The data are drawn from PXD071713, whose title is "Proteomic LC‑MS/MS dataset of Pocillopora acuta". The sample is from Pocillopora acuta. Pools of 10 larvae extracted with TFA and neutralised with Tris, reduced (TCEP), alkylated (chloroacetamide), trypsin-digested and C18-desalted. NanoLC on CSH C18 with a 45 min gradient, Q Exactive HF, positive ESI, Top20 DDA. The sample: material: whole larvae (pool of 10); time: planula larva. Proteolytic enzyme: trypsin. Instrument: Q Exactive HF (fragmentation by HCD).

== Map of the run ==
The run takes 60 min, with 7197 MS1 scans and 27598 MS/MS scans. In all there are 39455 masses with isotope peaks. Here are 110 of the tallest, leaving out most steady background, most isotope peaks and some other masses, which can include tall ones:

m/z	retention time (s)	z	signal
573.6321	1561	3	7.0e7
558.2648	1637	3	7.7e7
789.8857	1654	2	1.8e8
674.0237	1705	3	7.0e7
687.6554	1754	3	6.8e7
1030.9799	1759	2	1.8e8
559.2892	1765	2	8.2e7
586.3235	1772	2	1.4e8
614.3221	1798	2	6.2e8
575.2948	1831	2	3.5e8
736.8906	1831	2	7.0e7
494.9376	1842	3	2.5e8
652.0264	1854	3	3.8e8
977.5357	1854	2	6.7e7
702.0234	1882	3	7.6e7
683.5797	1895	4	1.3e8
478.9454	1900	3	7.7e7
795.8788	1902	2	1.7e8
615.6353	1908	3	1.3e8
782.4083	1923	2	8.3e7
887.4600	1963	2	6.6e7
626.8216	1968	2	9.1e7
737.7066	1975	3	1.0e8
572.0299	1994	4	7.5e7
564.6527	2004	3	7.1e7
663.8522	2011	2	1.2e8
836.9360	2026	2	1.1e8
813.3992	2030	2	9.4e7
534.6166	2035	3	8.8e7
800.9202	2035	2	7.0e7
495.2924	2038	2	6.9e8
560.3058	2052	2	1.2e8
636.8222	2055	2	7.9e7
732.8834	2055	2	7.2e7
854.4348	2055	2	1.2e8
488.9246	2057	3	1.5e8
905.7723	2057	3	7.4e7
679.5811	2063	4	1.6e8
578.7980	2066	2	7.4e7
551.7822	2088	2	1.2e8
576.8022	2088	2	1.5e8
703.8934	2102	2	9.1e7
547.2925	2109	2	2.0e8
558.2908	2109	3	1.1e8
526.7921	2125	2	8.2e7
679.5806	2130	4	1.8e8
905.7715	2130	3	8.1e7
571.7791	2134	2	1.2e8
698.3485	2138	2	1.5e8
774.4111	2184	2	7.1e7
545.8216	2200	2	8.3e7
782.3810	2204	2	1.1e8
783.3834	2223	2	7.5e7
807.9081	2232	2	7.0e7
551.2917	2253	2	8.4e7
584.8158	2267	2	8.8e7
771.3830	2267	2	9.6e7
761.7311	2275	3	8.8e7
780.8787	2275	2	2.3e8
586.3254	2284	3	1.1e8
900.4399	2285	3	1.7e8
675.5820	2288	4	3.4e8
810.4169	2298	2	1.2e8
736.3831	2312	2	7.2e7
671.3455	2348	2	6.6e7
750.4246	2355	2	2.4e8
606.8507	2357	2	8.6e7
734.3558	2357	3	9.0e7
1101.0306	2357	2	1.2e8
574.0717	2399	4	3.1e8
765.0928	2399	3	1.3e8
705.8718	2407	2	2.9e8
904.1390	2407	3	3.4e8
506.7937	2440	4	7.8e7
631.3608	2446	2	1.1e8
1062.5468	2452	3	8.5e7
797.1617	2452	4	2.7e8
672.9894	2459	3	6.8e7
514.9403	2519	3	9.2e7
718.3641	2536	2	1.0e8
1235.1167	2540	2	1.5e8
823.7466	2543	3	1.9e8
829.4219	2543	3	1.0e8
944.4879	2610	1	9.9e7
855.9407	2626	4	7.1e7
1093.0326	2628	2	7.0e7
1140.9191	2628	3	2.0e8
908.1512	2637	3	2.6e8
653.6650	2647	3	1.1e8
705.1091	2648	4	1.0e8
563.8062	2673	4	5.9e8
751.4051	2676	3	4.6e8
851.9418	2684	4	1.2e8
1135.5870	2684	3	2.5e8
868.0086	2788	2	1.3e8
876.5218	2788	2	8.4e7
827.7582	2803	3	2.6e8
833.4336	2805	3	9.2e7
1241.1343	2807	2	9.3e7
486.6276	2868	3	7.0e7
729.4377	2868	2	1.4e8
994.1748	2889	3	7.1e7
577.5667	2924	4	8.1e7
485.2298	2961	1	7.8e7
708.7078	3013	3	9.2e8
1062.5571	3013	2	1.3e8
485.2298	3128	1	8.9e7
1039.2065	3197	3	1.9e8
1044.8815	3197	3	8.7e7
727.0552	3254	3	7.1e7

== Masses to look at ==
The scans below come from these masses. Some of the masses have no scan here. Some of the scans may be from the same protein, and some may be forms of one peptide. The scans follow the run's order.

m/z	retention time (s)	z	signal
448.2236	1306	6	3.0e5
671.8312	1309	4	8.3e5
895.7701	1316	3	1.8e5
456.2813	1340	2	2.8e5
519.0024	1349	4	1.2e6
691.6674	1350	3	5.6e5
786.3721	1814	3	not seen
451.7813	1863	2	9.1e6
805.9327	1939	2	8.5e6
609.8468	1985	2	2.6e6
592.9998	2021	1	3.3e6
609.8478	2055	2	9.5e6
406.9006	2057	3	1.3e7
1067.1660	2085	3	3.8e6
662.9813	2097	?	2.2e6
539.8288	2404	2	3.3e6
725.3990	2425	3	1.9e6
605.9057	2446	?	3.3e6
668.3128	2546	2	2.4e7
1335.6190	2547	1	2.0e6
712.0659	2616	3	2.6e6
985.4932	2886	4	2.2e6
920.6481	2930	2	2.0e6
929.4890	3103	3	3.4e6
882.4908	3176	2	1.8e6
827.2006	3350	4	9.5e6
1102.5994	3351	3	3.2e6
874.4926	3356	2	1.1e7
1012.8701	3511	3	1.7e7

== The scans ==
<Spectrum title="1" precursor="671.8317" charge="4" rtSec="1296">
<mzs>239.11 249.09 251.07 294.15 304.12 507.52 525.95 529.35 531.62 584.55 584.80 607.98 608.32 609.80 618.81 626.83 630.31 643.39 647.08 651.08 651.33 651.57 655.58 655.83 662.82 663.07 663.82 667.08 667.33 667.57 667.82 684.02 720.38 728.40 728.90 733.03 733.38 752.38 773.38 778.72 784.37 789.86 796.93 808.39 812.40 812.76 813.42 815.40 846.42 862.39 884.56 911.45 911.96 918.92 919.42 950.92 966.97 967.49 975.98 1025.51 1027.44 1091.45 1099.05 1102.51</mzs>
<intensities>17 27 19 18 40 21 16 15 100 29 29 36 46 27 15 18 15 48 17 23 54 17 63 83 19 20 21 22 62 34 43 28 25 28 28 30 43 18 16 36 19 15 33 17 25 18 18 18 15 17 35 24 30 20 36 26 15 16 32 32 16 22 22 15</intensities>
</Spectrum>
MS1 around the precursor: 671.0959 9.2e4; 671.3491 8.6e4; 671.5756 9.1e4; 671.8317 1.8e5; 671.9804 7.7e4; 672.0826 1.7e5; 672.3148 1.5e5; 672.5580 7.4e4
ID: M(+15.99)TTHFVEGGDHGNREDKINQLIR selected as M+1 - 98%
Source protein: Large ribosomal subunit protein uL30 (pdam_00011277, A0A3M6TRG4, Pocillopora damicornis)
Fragment annotation: 529.35 = y4 | 643.39 = y5 | 884.56 = y7 | 728.40 = y12^2+ | 796.93 = y13^2+ | 531.62 = y13^3+ | 911.45 = y16^2+ | 607.98 = y16^3+ | 975.98 = y17^2+ | 1025.51 = y18^2+ | 684.02 = y18^3+ | 1099.05 = y19^2+ | 733.03 = y19^3+ | 778.72 = y20^3+ | 812.40 = y21^3+ | 249.09 = b2 | 862.39 = b7 | 1091.45 = b10 | 966.97 = y17-18^2+ | 967.49 = y17-17^2+ | 1027.44 = b10-64 | 655.58 = precursor-64^4+ | 667.08 = precursor-18^4+ | 667.33 = precursor-17^4+ | 608.32 = y16^3+ M+1 | 655.83 = precursor-64^4+ M+1 | 728.90 = y12^2+ M+1

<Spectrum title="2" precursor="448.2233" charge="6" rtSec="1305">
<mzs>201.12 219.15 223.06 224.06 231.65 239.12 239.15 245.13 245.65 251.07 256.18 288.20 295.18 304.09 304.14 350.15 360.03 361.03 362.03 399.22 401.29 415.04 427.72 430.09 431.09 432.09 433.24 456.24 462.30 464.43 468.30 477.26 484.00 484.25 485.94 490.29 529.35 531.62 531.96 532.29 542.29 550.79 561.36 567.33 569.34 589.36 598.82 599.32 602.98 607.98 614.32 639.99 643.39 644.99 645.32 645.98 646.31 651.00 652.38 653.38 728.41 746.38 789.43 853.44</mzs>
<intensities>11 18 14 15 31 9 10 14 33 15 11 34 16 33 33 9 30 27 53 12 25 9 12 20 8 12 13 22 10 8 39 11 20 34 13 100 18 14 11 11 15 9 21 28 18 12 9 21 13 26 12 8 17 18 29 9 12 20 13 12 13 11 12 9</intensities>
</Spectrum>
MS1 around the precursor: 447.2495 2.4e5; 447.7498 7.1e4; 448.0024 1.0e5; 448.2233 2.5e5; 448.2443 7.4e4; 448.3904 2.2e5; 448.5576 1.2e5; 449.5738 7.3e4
ID: M(+15.99)TTHFVEGGDHGNREDKINQLIR selected as M+1 - 75% / something unlisted - 25%
Source protein: Large ribosomal subunit protein uL30 (pdam_00011277, A0A3M6TRG4, Pocillopora damicornis), if the peptide is right
Fragment annotation: 288.20 = y2 | 401.29 = y3 | 529.35 = y4 | 643.39 = y5 | 728.41 = y12^2+ | 485.94 = y12^3+ | 531.62 = y13^3+ | 607.98 = y16^3+ | 651.00 = y17^3+

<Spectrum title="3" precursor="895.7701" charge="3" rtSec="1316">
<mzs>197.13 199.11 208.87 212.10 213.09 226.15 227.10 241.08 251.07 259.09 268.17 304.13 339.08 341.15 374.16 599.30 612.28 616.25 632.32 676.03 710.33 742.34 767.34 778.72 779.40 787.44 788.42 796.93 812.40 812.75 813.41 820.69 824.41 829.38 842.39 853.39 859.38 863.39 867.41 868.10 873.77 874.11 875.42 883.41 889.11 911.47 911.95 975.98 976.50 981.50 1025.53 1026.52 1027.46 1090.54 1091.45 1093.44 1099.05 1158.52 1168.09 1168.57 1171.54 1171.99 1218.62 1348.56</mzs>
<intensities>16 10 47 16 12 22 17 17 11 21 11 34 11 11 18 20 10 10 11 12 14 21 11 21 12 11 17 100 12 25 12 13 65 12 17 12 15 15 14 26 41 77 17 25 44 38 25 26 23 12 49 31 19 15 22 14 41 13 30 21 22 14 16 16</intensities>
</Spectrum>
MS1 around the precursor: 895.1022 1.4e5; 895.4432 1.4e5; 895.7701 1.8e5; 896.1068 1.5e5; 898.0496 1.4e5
ID: M(+15.99)TTHFVEGGDHGNREDKINQLIR selected as M+2 - 55% / something unlisted - 45%
Source protein: Large ribosomal subunit protein uL30 (pdam_00011277, A0A3M6TRG4, Pocillopora damicornis), if the peptide is right
Fragment annotation: 796.93 = y13^2+ | 911.47 = y16^2+ | 975.98 = y17^2+ | 1025.53 = y18^2+ | 1099.05 = y19^2+ | 778.72 = y20^3+ | 1091.45 = b10 | 788.42 = y13-17^2+ | 1090.54 = y19-17^2+ | 616.25 = b5-18 | 873.77 = precursor-64^3+ | 889.11 = precursor-18^3+

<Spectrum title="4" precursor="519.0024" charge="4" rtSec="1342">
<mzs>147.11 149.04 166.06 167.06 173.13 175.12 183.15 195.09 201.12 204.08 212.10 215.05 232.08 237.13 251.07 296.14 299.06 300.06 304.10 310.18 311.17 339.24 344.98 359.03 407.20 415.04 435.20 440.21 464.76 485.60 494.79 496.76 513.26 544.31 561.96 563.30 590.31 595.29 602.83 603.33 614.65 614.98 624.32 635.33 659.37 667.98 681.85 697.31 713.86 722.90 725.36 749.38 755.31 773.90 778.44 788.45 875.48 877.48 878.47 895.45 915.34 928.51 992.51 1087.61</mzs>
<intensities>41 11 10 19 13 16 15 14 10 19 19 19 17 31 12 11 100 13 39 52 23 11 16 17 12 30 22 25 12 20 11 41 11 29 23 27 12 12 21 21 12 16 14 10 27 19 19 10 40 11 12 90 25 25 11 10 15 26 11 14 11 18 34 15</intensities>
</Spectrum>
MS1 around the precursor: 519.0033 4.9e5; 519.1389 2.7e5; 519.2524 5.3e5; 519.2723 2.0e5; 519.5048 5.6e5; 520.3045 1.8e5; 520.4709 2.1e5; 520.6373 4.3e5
ID: AC(+57.02)TGHGLEC(+57.02)PLKPNVEYK - 99%
Source protein: MD-2-related lipid-recognition domain-containing protein (pdam_00014288, A0A3M6V4C5, Pocillopora damicornis)
Fragment annotation: 147.11 = y1 | 310.18 = y2 | 749.38 = y6 | 877.48 = y7 | 1087.61 = y9 | 544.31 = y9^2+ | 624.32 = y10^2+ | 773.90 = y13^2+ | 561.96 = y14^3+ | 614.65 = y16^3+ | 667.98 = y17^3+ | 232.08 = b2 | 697.31 = b7 | 204.08 = a2 | 296.14 = internal-TGH | 311.17 = internal-PNV | 339.24 = internal-PLK | 440.21 = internal-PNVE | 614.98 = y16^3+ M+1

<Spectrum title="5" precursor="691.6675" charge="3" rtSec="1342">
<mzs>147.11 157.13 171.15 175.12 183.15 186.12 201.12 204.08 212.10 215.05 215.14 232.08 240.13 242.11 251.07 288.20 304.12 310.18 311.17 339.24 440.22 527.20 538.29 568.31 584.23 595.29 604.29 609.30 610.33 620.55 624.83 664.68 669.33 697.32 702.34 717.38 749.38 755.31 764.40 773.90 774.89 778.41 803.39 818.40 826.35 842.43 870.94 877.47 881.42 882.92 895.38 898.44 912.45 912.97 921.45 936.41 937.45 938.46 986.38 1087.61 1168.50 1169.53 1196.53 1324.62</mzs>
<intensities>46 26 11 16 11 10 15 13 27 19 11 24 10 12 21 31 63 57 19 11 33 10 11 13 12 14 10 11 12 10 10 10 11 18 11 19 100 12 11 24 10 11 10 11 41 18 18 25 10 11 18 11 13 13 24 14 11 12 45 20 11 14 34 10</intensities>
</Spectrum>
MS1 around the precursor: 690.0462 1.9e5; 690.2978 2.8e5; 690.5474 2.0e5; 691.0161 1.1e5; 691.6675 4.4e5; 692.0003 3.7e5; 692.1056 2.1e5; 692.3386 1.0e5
Same neutral mass as scan 4, at another charge and at about the same time. Recurring here: that scan's b2, b7, y1, y2, y6, y7, y9 and y13^2+.
ID: AC(+57.02)TGHGLEC(+57.02)PLKPNVEYK - 99%
Source protein: MD-2-related lipid-recognition domain-containing protein (pdam_00014288, A0A3M6V4C5, Pocillopora damicornis)
Fragment annotation: 147.11 = y1 | 310.18 = y2 | 538.29 = y4 | 749.38 = y6 | 877.47 = y7 | 1087.61 = y9 | 773.90 = y13^2+ | 842.43 = y14^2+ | 870.94 = y15^2+ | 921.45 = y16^2+ | 232.08 = b2 | 527.20 = b5 | 584.23 = b6 | 697.32 = b7 | 826.35 = b8 | 986.38 = b9 | 1196.53 = b11 | 1324.62 = b12 | 912.45 = y16-18^2+ | 702.34 = b13-18^2+ | 204.08 = a2 | 212.10 = internal-PN | 311.17 = internal-PNV | 339.24 = internal-PLK | 440.22 = internal-PNVE

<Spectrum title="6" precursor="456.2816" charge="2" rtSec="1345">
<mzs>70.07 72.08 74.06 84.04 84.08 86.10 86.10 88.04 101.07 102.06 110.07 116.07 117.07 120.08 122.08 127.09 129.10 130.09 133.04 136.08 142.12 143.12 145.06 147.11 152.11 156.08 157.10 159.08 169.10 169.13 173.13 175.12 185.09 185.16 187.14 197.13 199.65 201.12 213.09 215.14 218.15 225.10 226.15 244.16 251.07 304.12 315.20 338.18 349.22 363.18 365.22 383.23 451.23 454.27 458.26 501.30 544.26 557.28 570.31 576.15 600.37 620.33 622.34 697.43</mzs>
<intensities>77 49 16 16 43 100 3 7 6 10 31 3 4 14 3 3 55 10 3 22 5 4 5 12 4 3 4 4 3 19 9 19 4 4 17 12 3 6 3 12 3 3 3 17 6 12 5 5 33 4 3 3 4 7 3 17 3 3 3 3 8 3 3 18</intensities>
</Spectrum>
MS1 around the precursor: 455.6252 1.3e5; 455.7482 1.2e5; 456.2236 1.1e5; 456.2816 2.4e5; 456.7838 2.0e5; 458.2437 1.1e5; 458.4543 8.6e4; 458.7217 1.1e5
ID: LTPVSVAPK - 99%
Source protein: SEA domain-containing protein (pdam_00016629, A0A3M6TFP4, Pocillopora damicornis)
Fragment annotation: 147.11 = y1 | 244.16 = y2 | 315.20 = y3 | 501.30 = y5 | 600.37 = y6 | 697.43 = y7 | 349.22 = y7^2+ | 215.14 = b2 | 129.10 = y1-18 | 130.09 = y1-17 | 226.15 = y2-18 | 197.13 = b2-18 | 187.14 = a2 | 169.10 = internal-AP | 454.27 = internal-PVSVA | 70.07 = imm P | 72.08 = imm V | 74.06 = imm T | 84.08 = imm K-17 | 86.10 = imm L/I

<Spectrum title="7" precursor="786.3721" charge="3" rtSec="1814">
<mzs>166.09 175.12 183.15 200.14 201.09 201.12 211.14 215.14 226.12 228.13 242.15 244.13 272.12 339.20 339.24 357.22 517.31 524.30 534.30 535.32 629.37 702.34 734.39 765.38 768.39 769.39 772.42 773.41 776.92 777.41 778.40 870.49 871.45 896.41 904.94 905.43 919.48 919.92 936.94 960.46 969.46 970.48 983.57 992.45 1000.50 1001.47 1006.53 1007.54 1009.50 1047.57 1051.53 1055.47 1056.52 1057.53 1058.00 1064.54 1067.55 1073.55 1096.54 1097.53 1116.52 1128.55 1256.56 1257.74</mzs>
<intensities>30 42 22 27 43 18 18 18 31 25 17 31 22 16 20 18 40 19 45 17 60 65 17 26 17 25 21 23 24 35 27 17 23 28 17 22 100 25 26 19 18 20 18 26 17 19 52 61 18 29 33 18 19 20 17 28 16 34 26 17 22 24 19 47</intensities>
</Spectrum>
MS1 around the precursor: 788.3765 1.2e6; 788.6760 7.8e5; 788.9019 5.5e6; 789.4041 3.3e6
ID: DKLQGEMDQAIQEHEAVLM(+15.99)R - 90%
Source protein: RRM domain-containing protein (pdam_00001609, A0A3M6U4Y9, Pocillopora damicornis)
Fragment annotation: 175.12 = y1 | 534.30 = y4 | 734.39 = y6 | 871.45 = y7 | 1000.50 = y8 | 1128.55 = y9 | 936.94 = y16^2+ | 244.13 = b2 | 357.22 = b3 | 1116.52 = b10 | 769.39 = y13-18^2+ | 904.94 = y16-64^2+ | 992.45 = y17-17^2+ | 226.12 = b2-18 | 339.20 = b3-18 | 1009.50 = b18-18^2+ | 905.43 = y16-64^2+ M+1

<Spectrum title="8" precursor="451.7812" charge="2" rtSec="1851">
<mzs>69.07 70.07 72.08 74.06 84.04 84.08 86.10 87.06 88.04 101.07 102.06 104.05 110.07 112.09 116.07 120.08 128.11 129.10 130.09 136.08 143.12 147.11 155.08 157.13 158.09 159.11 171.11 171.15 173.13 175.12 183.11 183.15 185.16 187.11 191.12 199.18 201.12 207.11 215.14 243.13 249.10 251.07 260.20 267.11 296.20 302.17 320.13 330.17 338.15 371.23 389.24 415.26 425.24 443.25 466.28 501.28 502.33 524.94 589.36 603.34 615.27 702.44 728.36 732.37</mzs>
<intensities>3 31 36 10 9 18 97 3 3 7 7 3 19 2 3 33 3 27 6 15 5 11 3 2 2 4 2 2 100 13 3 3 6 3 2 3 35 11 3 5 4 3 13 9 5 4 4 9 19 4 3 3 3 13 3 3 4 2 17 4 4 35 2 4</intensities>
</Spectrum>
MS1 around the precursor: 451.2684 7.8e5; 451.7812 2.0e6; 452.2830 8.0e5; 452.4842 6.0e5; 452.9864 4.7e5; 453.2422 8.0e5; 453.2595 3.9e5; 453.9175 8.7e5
ID: TVISLEIK - 99%
Source protein: MD-2-related lipid-recognition domain-containing protein (pdam_00014288, A0A3M6V4C5, Pocillopora damicornis)
Fragment annotation: 147.11 = y1 | 260.20 = y2 | 389.24 = y3 | 502.33 = y4 | 589.36 = y5 | 702.44 = y6 | 201.12 = b2 | 129.10 = y1-18 | 130.09 = y1-17 | 371.23 = y3-18 | 183.11 = b2-18 | 296.20 = b3-18 | 74.06 = a1 | 173.13 = a2 | 215.14 = internal-LE-28 | 243.13 = internal-LE | 330.17 = internal-SLE | 443.25 = internal-ISLE | 72.08 = imm V | 84.04 = imm E-18 | 84.08 = imm K-17 | 86.10 = imm L/I | 102.06 = imm E

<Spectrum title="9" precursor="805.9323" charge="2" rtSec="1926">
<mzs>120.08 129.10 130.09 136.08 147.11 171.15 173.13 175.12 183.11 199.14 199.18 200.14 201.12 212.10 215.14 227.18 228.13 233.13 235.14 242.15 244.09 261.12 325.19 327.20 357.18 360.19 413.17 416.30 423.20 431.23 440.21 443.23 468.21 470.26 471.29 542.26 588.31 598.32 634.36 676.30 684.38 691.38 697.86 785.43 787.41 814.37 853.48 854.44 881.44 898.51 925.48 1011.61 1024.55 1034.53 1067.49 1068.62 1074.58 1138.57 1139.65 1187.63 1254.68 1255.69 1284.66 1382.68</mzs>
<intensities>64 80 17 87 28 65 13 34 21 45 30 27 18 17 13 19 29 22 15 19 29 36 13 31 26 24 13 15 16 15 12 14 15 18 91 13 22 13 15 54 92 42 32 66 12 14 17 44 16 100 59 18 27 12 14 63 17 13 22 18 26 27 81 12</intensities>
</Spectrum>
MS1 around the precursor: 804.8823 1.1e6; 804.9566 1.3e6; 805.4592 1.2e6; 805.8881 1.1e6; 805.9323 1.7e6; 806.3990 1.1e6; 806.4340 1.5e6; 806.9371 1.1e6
ID: VVQPYVAYGYPNLK - 99%
Source protein: Large ribosomal subunit protein uL30 (pdam_00011277, A0A3M6TRG4, Pocillopora damicornis)
Fragment annotation: 147.11 = y1 | 471.29 = y4 | 634.36 = y5 | 691.38 = y6 | 854.44 = y7 | 925.48 = y8 | 1024.55 = y9 | 1284.66 = y11 | 199.14 = b2 | 327.20 = b3 | 129.10 = y1-18 | 130.09 = y1-17 | 171.15 = a2 | 325.19 = internal-VQP | 360.19 = internal-PYV | 431.23 = internal-PYVA | 136.08 = imm Y

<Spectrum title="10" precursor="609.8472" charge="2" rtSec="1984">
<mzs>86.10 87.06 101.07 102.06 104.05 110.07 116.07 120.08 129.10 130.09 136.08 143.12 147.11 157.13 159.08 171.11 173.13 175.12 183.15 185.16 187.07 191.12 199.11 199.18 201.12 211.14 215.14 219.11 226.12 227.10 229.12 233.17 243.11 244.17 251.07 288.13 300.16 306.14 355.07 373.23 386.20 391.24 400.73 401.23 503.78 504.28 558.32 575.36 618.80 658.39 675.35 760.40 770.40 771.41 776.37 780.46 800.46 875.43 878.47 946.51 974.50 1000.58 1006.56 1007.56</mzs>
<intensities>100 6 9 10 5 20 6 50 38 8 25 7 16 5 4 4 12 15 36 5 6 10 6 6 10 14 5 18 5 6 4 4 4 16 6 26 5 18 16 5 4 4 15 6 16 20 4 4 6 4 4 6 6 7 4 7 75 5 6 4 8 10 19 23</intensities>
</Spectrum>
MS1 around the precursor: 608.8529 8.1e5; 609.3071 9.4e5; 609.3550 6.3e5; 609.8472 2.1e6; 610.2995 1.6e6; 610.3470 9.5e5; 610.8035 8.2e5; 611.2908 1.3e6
ID: FASIPQLTVSR - 99%
Source protein: START domain-containing protein (pdam_00021868, A0A3M6UZP9, Pocillopora damicornis)
Fragment annotation: 175.12 = y1 | 800.46 = y7 | 400.73 = y7^2+ | 1000.58 = y9 | 219.11 = b2 | 306.14 = b3 | 558.32 = y5-17 | 288.13 = b3-18 | 191.12 = a2 | 159.08 = internal-AS | 173.13 = internal-SI-28 | 183.15 = internal-IP-28 | 201.12 = internal-SI | 211.14 = internal-IP | 215.14 = internal-LT | 226.12 = internal-PQ | 86.10 = imm L/I | 101.07 = imm Q | 120.08 = imm F

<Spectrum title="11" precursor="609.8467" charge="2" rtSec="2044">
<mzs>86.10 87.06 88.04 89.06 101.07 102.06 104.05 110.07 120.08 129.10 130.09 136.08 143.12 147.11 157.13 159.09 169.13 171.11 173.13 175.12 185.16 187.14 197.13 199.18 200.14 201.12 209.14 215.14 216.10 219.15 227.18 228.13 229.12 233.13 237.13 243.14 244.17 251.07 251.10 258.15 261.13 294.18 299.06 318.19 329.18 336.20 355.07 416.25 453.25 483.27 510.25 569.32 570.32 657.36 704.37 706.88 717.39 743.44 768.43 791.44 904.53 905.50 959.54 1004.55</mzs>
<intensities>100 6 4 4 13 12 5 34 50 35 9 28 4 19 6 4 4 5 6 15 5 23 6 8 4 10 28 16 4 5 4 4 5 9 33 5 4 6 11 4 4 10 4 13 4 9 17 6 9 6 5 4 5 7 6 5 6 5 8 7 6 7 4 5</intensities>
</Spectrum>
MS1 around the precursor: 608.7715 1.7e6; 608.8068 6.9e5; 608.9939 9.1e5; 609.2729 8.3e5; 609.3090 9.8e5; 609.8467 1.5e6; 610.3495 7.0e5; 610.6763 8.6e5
ID: TIVHFVVEFK - 99%
Source protein: SEA domain-containing protein (pdam_00016629, A0A3M6TFP4, Pocillopora damicornis)
Fragment annotation: 147.11 = y1 | 294.18 = y2 | 768.43 = y6 | 905.50 = y7 | 453.25 = y7^2+ | 1004.55 = y8 | 215.14 = b2 | 129.10 = y1-18 | 130.09 = y1-17 | 197.13 = b2-18 | 187.14 = a2 | 201.12 = internal-VE-28 | 209.14 = internal-VH-28 | 229.12 = internal-VE | 237.13 = internal-VH | 483.27 = internal-VHFV | 86.10 = imm L/I | 102.06 = imm E | 110.07 = imm H | 120.08 = imm F

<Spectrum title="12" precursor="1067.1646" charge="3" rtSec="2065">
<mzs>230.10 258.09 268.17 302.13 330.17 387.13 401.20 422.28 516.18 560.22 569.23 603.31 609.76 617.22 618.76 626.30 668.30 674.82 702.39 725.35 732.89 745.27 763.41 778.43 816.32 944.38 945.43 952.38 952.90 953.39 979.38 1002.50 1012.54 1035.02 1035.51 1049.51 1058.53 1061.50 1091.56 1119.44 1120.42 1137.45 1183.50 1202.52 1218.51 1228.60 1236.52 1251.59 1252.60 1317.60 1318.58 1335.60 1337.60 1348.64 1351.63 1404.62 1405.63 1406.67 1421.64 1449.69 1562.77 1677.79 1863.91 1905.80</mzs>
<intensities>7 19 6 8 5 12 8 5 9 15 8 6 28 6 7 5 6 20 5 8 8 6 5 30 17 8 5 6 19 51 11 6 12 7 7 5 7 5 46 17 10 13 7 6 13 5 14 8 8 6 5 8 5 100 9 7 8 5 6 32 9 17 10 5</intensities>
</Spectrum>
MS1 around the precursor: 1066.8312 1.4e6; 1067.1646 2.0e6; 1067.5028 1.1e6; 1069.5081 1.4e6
ID: C(+57.02)PEETQAYGTVVSVDITPC(+57.02)PSEPC(+57.02)VFKK selected as M+1 - 90% / PC(+57.02)EETQAYGTVVSVDITPC(+57.02)PSEPC(+57.02)VFKK selected as M+1 - 10%
Source protein: MD-2-related lipid-recognition domain-containing protein (pdam_00014288, A0A3M6V4C5, Pocillopora damicornis)
Fragment annotation for the first candidate: 422.28 = y3 | 778.43 = y6 | 1091.56 = y9 | 1251.59 = y10 | 626.30 = y10^2+ | 1348.64 = y11 | 674.82 = y11^2+ | 1449.69 = y12 | 725.35 = y12^2+ | 1562.77 = y13 | 1677.79 = y14 | 1863.91 = y16 | 1406.67 = y25^2+ | 258.09 = b2 | 387.13 = b3 | 516.18 = b4 | 617.22 = b5 | 745.27 = b6 | 816.32 = b7 | 979.38 = b8 | 1137.45 = b10 | 1236.52 = b11 | 1335.60 = b12 | 1119.44 = b10-18 | 1120.42 = b10-17 | 1218.51 = b11-18 | 1317.60 = b12-18 | 1318.58 = b12-17 | 1404.62 = b13-18 | 230.10 = a2 | 302.13 = internal-SVD | 330.17 = internal-DIT | 401.20 = internal-VSVD | 1252.60 = y10 M+1 | 1405.63 = b13-18 M+1

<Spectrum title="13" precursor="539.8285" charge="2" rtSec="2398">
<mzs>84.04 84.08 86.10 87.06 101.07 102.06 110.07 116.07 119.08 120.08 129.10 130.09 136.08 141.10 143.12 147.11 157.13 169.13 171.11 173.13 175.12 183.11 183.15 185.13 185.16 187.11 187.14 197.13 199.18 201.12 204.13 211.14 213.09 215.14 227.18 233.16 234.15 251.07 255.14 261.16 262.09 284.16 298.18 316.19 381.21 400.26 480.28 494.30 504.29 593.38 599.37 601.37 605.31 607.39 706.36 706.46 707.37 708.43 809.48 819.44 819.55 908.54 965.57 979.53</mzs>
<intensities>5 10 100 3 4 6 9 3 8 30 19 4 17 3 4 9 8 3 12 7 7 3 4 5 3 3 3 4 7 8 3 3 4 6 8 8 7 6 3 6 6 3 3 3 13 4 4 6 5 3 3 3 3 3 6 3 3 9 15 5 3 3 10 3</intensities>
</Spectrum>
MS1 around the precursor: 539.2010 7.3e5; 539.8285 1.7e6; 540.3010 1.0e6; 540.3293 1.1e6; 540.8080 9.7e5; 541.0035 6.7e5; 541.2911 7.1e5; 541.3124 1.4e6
ID: LGVTTLLFSK - 99%
Source protein: SEA domain-containing protein (pdam_00016629, A0A3M6TFP4, Pocillopora damicornis)
Fragment annotation: 147.11 = y1 | 234.15 = y2 | 381.21 = y3 | 494.30 = y4 | 607.39 = y5 | 708.43 = y6 | 809.48 = y7 | 908.54 = y8 | 965.57 = y9 | 171.11 = b2 | 129.10 = y1-18 | 130.09 = y1-17 | 143.12 = a2 | 173.13 = internal-VT-28 | 183.11 = internal-VT-18 | 187.14 = internal-TL-28 | 197.13 = internal-TL-18 | 199.18 = internal-LL-28 | 201.12 = internal-VT | 215.14 = internal-TL | 227.18 = internal-LL | 233.16 = internal-LF-28 | 261.16 = internal-LF | 298.18 = internal-TTL-18 | 316.19 = internal-TTL | 84.08 = imm K-17 | 86.10 = imm L/I | 120.08 = imm F

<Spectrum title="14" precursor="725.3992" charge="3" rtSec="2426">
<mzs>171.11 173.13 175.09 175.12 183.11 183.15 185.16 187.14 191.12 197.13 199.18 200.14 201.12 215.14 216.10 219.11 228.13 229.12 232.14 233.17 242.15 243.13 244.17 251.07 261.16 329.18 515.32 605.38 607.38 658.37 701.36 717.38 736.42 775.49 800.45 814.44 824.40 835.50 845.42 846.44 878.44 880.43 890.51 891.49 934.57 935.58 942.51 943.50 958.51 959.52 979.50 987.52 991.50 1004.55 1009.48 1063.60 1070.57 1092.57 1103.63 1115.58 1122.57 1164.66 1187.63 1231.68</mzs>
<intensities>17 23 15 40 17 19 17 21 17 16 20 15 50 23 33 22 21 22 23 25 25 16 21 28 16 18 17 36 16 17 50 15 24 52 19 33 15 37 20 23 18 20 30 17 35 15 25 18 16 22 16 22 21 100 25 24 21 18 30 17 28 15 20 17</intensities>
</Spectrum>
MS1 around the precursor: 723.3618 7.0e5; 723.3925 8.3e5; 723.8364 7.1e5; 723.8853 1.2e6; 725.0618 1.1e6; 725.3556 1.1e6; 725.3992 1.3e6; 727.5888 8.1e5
ID: KNSAQTALQQVNDGLFLLGR selected as M+1 - 99%
Source protein: RRM domain-containing protein (pdam_00001609, A0A3M6U4Y9, Pocillopora damicornis)
Fragment annotation: 175.12 = y1 | 232.14 = y2 | 605.38 = y5 | 775.49 = y7 | 890.51 = y8 | 1004.55 = y9 | 1103.63 = y10 | 1231.68 = y11 | 701.36 = b7 | 814.44 = b8 | 942.51 = b9 | 1070.57 = b10 | 987.52 = y9-17

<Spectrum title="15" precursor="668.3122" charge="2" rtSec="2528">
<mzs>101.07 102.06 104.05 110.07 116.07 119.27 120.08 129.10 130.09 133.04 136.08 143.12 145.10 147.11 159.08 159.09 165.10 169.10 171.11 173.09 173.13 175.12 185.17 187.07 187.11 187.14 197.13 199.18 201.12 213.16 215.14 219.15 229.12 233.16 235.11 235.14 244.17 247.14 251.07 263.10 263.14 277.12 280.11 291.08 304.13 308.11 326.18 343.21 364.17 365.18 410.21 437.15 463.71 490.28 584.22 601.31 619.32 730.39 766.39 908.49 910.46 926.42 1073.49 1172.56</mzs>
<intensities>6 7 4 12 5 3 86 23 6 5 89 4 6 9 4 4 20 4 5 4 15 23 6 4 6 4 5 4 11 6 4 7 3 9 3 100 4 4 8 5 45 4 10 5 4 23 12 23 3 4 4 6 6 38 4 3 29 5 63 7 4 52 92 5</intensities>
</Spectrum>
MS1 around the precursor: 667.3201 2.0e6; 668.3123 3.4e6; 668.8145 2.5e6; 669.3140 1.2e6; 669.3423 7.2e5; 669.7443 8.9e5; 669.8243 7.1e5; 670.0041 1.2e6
ID: YVFC(+57.02)FEFPAR - 99%
Source protein: MD-2-related lipid-recognition domain-containing protein (pdam_00014288, A0A3M6V4C5, Pocillopora damicornis)
Fragment annotation: 175.12 = y1 | 343.21 = y3 | 490.28 = y4 | 619.32 = y5 | 766.39 = y6 | 926.42 = y7 | 463.71 = y7^2+ | 1073.49 = y8 | 1172.56 = y9 | 263.14 = b2 | 410.21 = b3 | 326.18 = y3-17 | 601.31 = y5-18 | 235.14 = a2 | 169.10 = internal-PA | 219.15 = internal-VF-28 | 247.14 = internal-VF | 277.12 = internal-FE | 280.11 = internal-FC(+57.02)-28 | 308.11 = internal-FC(+57.02) | 437.15 = internal-C(+57.02)FE | 584.22 = internal-FC(+57.02)FE | 102.06 = imm E | 120.08 = imm F | 133.04 = imm C(cam) | 136.08 = imm Y

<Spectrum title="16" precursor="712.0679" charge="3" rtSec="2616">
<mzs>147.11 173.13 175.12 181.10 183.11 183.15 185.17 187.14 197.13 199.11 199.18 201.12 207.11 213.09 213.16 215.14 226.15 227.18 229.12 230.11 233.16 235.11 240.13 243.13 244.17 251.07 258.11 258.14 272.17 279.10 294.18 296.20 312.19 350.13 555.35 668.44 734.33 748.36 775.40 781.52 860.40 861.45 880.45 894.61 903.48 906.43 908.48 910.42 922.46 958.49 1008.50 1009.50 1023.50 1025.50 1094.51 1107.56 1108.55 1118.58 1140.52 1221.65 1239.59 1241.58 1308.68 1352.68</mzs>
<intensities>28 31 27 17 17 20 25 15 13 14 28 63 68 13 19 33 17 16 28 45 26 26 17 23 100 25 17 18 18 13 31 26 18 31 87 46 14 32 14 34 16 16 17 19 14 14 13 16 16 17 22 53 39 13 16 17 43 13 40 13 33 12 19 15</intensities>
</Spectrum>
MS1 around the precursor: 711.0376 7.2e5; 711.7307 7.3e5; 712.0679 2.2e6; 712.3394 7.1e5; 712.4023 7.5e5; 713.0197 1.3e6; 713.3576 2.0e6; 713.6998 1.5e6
ID: AYDAALEKYDVLILPTIPK selected as M+1 - 99%
Source protein: Amidase domain-containing protein (pdam_00023472, A0A3M6UXV3, Pocillopora damicornis)
Fragment annotation: 147.11 = y1 | 244.17 = y2 | 555.35 = y5 | 668.44 = y6 | 781.52 = y7 | 894.61 = y8 | 235.11 = b2 | 350.13 = b3 | 1025.50 = b9 | 1140.52 = b10 | 1239.59 = b11 | 1352.68 = b12 | 226.15 = y2-18 | 207.11 = a2 | 258.11 = internal-DAA | 294.18 = internal-LPT-18 | 312.19 = internal-LPT

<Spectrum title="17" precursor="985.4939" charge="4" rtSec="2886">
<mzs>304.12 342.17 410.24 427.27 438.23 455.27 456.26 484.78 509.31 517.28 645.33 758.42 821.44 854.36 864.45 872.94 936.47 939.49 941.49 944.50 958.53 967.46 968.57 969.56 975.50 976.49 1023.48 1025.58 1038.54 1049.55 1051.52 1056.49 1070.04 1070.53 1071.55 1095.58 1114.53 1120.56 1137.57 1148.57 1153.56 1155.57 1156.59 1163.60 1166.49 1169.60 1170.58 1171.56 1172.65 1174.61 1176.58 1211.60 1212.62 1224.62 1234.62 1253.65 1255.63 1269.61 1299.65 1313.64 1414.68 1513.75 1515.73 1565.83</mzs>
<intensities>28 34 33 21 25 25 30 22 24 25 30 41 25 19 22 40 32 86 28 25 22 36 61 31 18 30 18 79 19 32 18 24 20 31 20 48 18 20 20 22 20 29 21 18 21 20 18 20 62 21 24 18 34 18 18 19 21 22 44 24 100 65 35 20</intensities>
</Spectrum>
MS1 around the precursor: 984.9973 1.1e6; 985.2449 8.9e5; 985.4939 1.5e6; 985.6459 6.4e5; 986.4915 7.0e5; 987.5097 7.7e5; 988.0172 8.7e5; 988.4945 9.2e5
ID: EAAEQLGTAGGAVVEEVSVPMHSDGTQIFGPILQIGGDR selected as M+3 - 85% / something unlisted - 15%
Source protein: Amidase domain-containing protein (pdam_00023472, A0A3M6UXV3, Pocillopora damicornis)
Fragment annotation: 517.28 = y5 | 645.33 = y6 | 758.42 = y7 | 968.57 = y9 | 484.78 = y9^2+ | 1025.58 = y10 | 1172.65 = y11 | 1070.04 = y20^2+ | 1212.62 = y23^2+ | 1056.49 = b12 | 1155.57 = b13 | 967.46 = b11-18 | 1137.57 = b13-18

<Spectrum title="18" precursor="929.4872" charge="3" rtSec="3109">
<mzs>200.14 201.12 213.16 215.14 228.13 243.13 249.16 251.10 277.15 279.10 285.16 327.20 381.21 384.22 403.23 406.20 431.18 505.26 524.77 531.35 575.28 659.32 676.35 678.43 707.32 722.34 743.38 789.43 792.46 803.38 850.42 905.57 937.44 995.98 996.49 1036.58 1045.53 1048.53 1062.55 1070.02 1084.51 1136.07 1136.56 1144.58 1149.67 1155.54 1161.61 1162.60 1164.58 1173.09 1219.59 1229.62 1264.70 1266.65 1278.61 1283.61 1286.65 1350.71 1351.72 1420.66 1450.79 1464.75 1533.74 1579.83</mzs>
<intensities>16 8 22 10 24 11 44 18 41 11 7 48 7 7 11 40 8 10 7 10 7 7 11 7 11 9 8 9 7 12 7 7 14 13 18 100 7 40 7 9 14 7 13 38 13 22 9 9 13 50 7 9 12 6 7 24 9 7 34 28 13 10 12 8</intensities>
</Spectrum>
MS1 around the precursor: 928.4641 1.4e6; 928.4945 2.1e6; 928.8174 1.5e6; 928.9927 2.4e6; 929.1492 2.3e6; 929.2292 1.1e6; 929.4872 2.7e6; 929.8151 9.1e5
ID: VLNLGPTVTNELLHQAFSQFGDVER selected as M+2 - 99%
Source protein: RRM domain-containing protein (pdam_00001609, A0A3M6U4Y9, Pocillopora damicornis)
Fragment annotation: 403.23 = y3 | 575.28 = y5 | 722.34 = y6 | 937.44 = y8 | 1084.51 = y9 | 1155.54 = y10 | 1283.61 = y11 | 1420.66 = y12 | 1533.74 = y13 | 995.98 = y17^2+ | 1045.53 = y18^2+ | 1144.58 = y20^2+ | 1173.09 = y21^2+ | 1229.62 = y22^2+ | 1286.65 = y23^2+ | 213.16 = b2 | 327.20 = b3 | 1136.07 = y20-17^2+ | 1164.58 = y21-17^2+ | 285.16 = internal-NLG | 996.49 = y17^2+ M+1 | 1136.56 = y20-17^2+ M+1

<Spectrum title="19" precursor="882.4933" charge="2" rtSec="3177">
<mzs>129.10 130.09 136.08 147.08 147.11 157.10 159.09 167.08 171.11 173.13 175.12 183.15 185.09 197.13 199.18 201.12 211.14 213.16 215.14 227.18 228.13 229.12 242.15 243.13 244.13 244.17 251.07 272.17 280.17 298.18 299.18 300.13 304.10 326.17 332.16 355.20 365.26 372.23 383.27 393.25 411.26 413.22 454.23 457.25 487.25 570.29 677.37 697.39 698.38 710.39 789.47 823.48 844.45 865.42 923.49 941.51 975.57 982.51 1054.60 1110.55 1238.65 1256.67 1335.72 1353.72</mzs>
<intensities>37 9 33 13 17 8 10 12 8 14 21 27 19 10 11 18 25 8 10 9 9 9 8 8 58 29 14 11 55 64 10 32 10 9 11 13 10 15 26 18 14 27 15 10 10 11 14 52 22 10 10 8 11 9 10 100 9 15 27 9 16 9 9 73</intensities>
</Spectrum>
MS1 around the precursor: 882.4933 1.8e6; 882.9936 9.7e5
ID: LPSLPW(+15.99)LPFPLDQPK - 75% / something unlisted - 25%
Source protein: MD-2-related lipid-recognition domain-containing protein (pdam_00014288, A0A3M6V4C5, Pocillopora damicornis), if the peptide is right
Fragment annotation: 147.11 = y1 | 244.17 = y2 | 372.23 = y3 | 487.25 = y4 | 697.39 = y6 | 844.45 = y7 | 941.51 = y8 | 1054.60 = y9 | 1256.67 = y10 | 1353.72 = y11 | 677.37 = y11^2+ | 211.14 = b2 | 298.18 = b3 | 411.26 = b4 | 710.39 = b6 | 823.48 = b7 | 129.10 = y1-18 | 130.09 = y1-17 | 355.20 = y3-17 | 923.49 = y8-18 | 1238.65 = y10-18 | 1335.72 = y11-18 | 280.17 = b3-18 | 393.25 = b4-18 | 183.15 = a2 | 383.27 = a4 | 157.10 = internal-PS-28 | 167.08 = internal-PS-18 | 173.13 = internal-SL-28 | 185.09 = internal-PS | 201.12 = internal-SL | 229.12 = internal-LD | 300.13 = internal-PW(+15.99) | 326.17 = internal-PLD | 413.22 = internal-LPW(+15.99) | 454.23 = internal-PLDQ | 159.09 = imm W

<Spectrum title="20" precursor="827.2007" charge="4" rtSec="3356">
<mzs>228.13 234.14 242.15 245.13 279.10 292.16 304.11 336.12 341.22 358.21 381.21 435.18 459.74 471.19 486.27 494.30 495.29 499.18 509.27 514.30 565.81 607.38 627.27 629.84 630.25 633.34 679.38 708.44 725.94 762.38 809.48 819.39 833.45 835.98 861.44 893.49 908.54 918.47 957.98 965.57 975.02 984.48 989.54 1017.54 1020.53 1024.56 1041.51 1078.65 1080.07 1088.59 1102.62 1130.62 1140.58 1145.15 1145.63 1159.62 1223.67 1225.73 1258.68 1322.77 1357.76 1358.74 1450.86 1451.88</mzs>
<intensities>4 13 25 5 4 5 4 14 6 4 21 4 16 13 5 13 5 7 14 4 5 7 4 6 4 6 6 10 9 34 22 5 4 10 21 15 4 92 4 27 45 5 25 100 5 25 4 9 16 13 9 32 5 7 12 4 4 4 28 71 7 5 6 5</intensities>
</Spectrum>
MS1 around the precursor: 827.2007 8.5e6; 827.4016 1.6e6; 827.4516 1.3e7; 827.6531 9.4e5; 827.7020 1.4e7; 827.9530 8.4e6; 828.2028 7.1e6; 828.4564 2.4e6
Relative to scan 13, this peptide measures about 2227.13 Da heavier. The peaks in common include scan 13's y2, y3, y4, y5, y6, y7, y8 and y9.
ID: LRTDFEVGVLQVYDGYKPFLGVTTLLFSK - 99%
Source protein: SEA domain-containing protein (pdam_00016629, A0A3M6TFP4, Pocillopora damicornis)
Fragment annotation: 234.14 = y2 | 381.21 = y3 | 494.30 = y4 | 607.38 = y5 | 708.44 = y6 | 809.48 = y7 | 908.54 = y8 | 965.57 = y9 | 1078.65 = y10 | 1225.73 = y11 | 1322.77 = y12 | 1450.86 = y13 | 725.94 = y13^2+ | 835.98 = y15^2+ | 893.49 = y16^2+ | 975.02 = y17^2+ | 1024.56 = y18^2+ | 1088.59 = y19^2+ | 486.27 = b4 | 633.34 = b5 | 762.38 = b6 | 861.44 = b7 | 918.47 = b8 | 459.74 = b8^2+ | 1017.54 = b9 | 509.27 = b9^2+ | 1130.62 = b10 | 565.81 = b10^2+ | 1258.68 = b11 | 629.84 = b11^2+ | 1357.76 = b12 | 679.38 = b12^2+ | 1080.07 = y19-17^2+ | 833.45 = a7 | 989.54 = a9 | 1102.62 = a10 | 228.13 = internal-QV | 242.15 = internal-LQ | 245.13 = internal-PF | 279.10 = internal-YD | 292.16 = internal-YK | 336.12 = internal-YDG | 341.22 = internal-VLQ | 358.21 = internal-PFL | 435.18 = internal-VYDG | 499.18 = internal-YDGY | 514.30 = internal-PFLGV

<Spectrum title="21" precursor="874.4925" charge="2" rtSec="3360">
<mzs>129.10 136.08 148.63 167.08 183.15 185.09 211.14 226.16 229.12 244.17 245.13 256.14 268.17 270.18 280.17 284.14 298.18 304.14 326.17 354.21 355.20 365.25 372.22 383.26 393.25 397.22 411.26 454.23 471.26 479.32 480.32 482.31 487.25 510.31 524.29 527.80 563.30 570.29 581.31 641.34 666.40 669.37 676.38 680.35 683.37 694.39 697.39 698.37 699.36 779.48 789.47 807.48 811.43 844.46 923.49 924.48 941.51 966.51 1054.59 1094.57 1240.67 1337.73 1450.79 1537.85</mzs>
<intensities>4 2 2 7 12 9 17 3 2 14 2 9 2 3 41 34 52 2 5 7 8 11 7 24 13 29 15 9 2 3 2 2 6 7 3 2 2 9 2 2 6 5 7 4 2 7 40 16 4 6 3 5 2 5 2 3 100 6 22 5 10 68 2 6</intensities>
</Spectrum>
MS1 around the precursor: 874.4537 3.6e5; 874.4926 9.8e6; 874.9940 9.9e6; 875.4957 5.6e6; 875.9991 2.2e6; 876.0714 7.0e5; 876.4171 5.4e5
ID: LPSLPWLPFPLDQPK - 99%
Source protein: MD-2-related lipid-recognition domain-containing protein (pdam_00014288, A0A3M6V4C5, Pocillopora damicornis)
Fragment annotation: 244.17 = y2 | 372.22 = y3 | 487.25 = y4 | 697.39 = y6 | 844.46 = y7 | 941.51 = y8 | 471.26 = y8^2+ | 1054.59 = y9 | 527.80 = y9^2+ | 1240.67 = y10 | 1337.73 = y11 | 669.37 = y11^2+ | 1537.85 = y13 | 211.14 = b2 | 298.18 = b3 | 411.26 = b4 | 694.39 = b6 | 807.48 = b7 | 129.10 = y1-18 | 226.16 = y2-18 | 354.21 = y3-18 | 355.20 = y3-17 | 923.49 = y8-18 | 924.48 = y8-17 | 280.17 = b3-18 | 393.25 = b4-18 | 676.38 = b6-18 | 789.47 = b7-18 | 183.15 = a2 | 270.18 = a3 | 383.26 = a4 | 666.40 = a6 | 779.48 = a7 | 167.08 = internal-PS-18 | 185.09 = internal-PS | 229.12 = internal-LD | 245.13 = internal-PF | 256.14 = internal-PW-28 | 284.14 = internal-PW | 326.17 = internal-PLD | 397.22 = internal-LPW | 454.23 = internal-PLDQ | 510.31 = internal-LPWL | 570.29 = internal-PFPLD | 581.31 = internal-PSLPW | 641.34 = internal-PWLPF

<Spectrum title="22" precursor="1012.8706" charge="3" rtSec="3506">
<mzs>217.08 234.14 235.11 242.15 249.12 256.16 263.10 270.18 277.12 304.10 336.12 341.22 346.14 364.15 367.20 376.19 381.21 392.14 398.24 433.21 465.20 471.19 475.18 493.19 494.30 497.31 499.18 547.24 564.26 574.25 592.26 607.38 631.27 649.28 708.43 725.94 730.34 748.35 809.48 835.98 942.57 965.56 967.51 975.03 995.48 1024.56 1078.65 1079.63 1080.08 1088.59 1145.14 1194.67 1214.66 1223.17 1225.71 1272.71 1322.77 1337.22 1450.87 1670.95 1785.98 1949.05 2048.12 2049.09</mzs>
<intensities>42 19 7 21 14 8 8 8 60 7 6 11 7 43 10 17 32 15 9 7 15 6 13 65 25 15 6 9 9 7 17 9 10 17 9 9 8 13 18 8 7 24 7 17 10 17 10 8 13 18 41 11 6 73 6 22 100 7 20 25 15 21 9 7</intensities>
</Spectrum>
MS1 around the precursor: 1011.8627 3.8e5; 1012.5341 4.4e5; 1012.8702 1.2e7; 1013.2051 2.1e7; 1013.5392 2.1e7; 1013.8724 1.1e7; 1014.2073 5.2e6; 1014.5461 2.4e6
Compared with scan 20, this peptide measures about 269.18 Da lighter. The peaks in common include scan 20's y11, y12, y13, y13^2+, y15^2+, y17^2+, y18^2+ and y19^2+. Shifted by that mass: that scan's b4 to 217.08 (b2 here), b5 to 364.15 (b3 here), b6 to 493.19 (b4 here), b7 to 592.26 (b5 here), b8 to 649.28 (b6 here).
ID: TDFEVGVLQVYDGYKPFLGVTTLLFSK - 99%
Source protein: SEA domain-containing protein (pdam_00016629, A0A3M6TFP4, Pocillopora damicornis)
Fragment annotation: 234.14 = y2 | 381.21 = y3 | 494.30 = y4 | 607.38 = y5 | 708.43 = y6 | 809.48 = y7 | 965.56 = y9 | 1078.65 = y10 | 1225.71 = y11 | 1322.77 = y12 | 1450.87 = y13 | 725.94 = y13^2+ | 1670.95 = y15 | 835.98 = y15^2+ | 1785.98 = y16 | 1949.05 = y17 | 975.03 = y17^2+ | 2048.12 = y18 | 1024.56 = y18^2+ | 1088.59 = y19^2+ | 1145.14 = y20^2+ | 1194.67 = y21^2+ | 1223.17 = y22^2+ | 1272.71 = y23^2+ | 1337.22 = y24^2+ | 217.08 = b2 | 364.15 = b3 | 493.19 = b4 | 592.26 = b5 | 649.28 = b6 | 748.35 = b7 | 1080.08 = y19-17^2+ | 1214.66 = y22-17^2+ | 346.14 = b3-18 | 475.18 = b4-18 | 574.25 = b5-18 | 631.27 = b6-18 | 730.34 = b7-18 | 465.20 = a4 | 564.26 = a5 | 235.11 = internal-FS | 242.15 = internal-LQ | 249.12 = internal-FE-28 | 256.16 = internal-VGV | 263.10 = internal-DF | 270.18 = internal-GVL | 277.12 = internal-FE | 336.12 = internal-YDG | 341.22 = internal-VLQ | 376.19 = internal-FEV | 392.14 = internal-DFE | 398.24 = internal-GVLQ | 433.21 = internal-FEVG | 499.18 = internal-YDGY

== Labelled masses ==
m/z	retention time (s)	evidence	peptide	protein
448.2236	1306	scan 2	M(+15.99)TTHFVEGGDHGNREDKINQLIR selected as M+1 (uncertain)	Large ribosomal subunit protein uL30 (A0A3M6TRG4), if the peptide is right
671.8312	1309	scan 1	M(+15.99)TTHFVEGGDHGNREDKINQLIR selected as M+1	Large ribosomal subunit protein uL30 (A0A3M6TRG4)
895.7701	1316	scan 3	M(+15.99)TTHFVEGGDHGNREDKINQLIR selected as M+2 (uncertain)	Large ribosomal subunit protein uL30 (A0A3M6TRG4), if the peptide is right
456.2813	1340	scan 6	LTPVSVAPK	SEA domain-containing protein (A0A3M6TFP4)
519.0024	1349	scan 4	AC(+57.02)TGHGLEC(+57.02)PLKPNVEYK	MD-2-related lipid-recognition domain-containing protein (A0A3M6V4C5)
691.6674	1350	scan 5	AC(+57.02)TGHGLEC(+57.02)PLKPNVEYK	MD-2-related lipid-recognition domain-containing protein (A0A3M6V4C5)
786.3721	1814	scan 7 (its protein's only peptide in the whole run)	DKLQGEMDQAIQEHEAVLM(+15.99)R	RRM domain-containing protein (A0A3M6U4Y9) (rests on one peptide)
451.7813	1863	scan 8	TVISLEIK	MD-2-related lipid-recognition domain-containing protein (A0A3M6V4C5)
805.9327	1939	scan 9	VVQPYVAYGYPNLK	Large ribosomal subunit protein uL30 (A0A3M6TRG4)
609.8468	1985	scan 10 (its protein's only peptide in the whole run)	FASIPQLTVSR	START domain-containing protein (A0A3M6UZP9) (rests on one peptide)
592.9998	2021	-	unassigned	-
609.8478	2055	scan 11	TIVHFVVEFK	SEA domain-containing protein (A0A3M6TFP4)
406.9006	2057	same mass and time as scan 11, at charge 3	TIVHFVVEFK	SEA domain-containing protein (A0A3M6TFP4)
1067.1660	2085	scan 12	C(+57.02)PEETQAYGTVVSVDITPC(+57.02)PSEPC(+57.02)VFKK selected as M+1	MD-2-related lipid-recognition domain-containing protein (A0A3M6V4C5)
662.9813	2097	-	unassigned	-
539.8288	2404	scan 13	LGVTTLLFSK	SEA domain-containing protein (A0A3M6TFP4)
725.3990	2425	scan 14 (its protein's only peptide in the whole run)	KNSAQTALQQVNDGLFLLGR selected as M+1	RRM domain-containing protein (A0A3M6U4Y9) (rests on one peptide)
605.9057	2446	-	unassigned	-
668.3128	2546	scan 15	YVFC(+57.02)FEFPAR	MD-2-related lipid-recognition domain-containing protein (A0A3M6V4C5)
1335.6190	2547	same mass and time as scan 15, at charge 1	YVFC(+57.02)FEFPAR	MD-2-related lipid-recognition domain-containing protein (A0A3M6V4C5)
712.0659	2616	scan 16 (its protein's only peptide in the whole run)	AYDAALEKYDVLILPTIPK selected as M+1	Amidase domain-containing protein (A0A3M6UXV3) (rests on one peptide)
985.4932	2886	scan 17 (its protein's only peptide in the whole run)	EAAEQLGTAGGAVVEEVSVPMHSDGTQIFGPILQIGGDR selected as M+3	Amidase domain-containing protein (A0A3M6UXV3) (rests on one peptide)
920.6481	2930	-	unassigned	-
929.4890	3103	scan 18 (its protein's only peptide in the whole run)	VLNLGPTVTNELLHQAFSQFGDVER selected as M+2	RRM domain-containing protein (A0A3M6U4Y9) (rests on one peptide)
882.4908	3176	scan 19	LPSLPW(+15.99)LPFPLDQPK (uncertain)	MD-2-related lipid-recognition domain-containing protein (A0A3M6V4C5), if the peptide is right
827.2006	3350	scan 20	LRTDFEVGVLQVYDGYKPFLGVTTLLFSK	SEA domain-containing protein (A0A3M6TFP4)
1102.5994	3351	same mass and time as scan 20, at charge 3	LRTDFEVGVLQVYDGYKPFLGVTTLLFSK	SEA domain-containing protein (A0A3M6TFP4)
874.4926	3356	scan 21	LPSLPWLPFPLDQPK	MD-2-related lipid-recognition domain-containing protein (A0A3M6V4C5)
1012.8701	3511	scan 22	TDFEVGVLQVYDGYKPFLGVTTLLFSK	SEA domain-containing protein (A0A3M6TFP4)

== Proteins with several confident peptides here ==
- Scans 1 and 9: 2 peptides of Large ribosomal subunit protein uL30 (pdam_00011277, A0A3M6TRG4, Pocillopora damicornis). These scans cover residues 140-153 and 228-250 of its 253 residues. Scans 2 and 3 may belong here too.
- Scans 4, 5, 8, 12, 15 and 21: 5 peptides of MD-2-related lipid-recognition domain-containing protein (pdam_00014288, A0A3M6V4C5, Pocillopora damicornis). These scans cover residues 31-58, 86-126 and 147-156 of its 167 residues. Scan 19 may belong here too.
- Scans 6, 11, 13, 20 and 22: 5 peptides of SEA domain-containing protein (pdam_00016629, A0A3M6TFP4, Pocillopora damicornis). These scans cover residues 88-116, 122-131 and 152-160 of its 270 residues.
- Scans 7, 14 and 18: 3 peptides of RRM domain-containing protein (pdam_00001609, A0A3M6U4Y9, Pocillopora damicornis). These scans cover residues 166-190, 212-231 and 308-327 of its 536 residues.
- Scans 16 and 17: 2 peptides of Amidase domain-containing protein (pdam_00023472, A0A3M6UXV3, Pocillopora damicornis). These scans cover residues 316-354 and 425-443 of its 521 residues.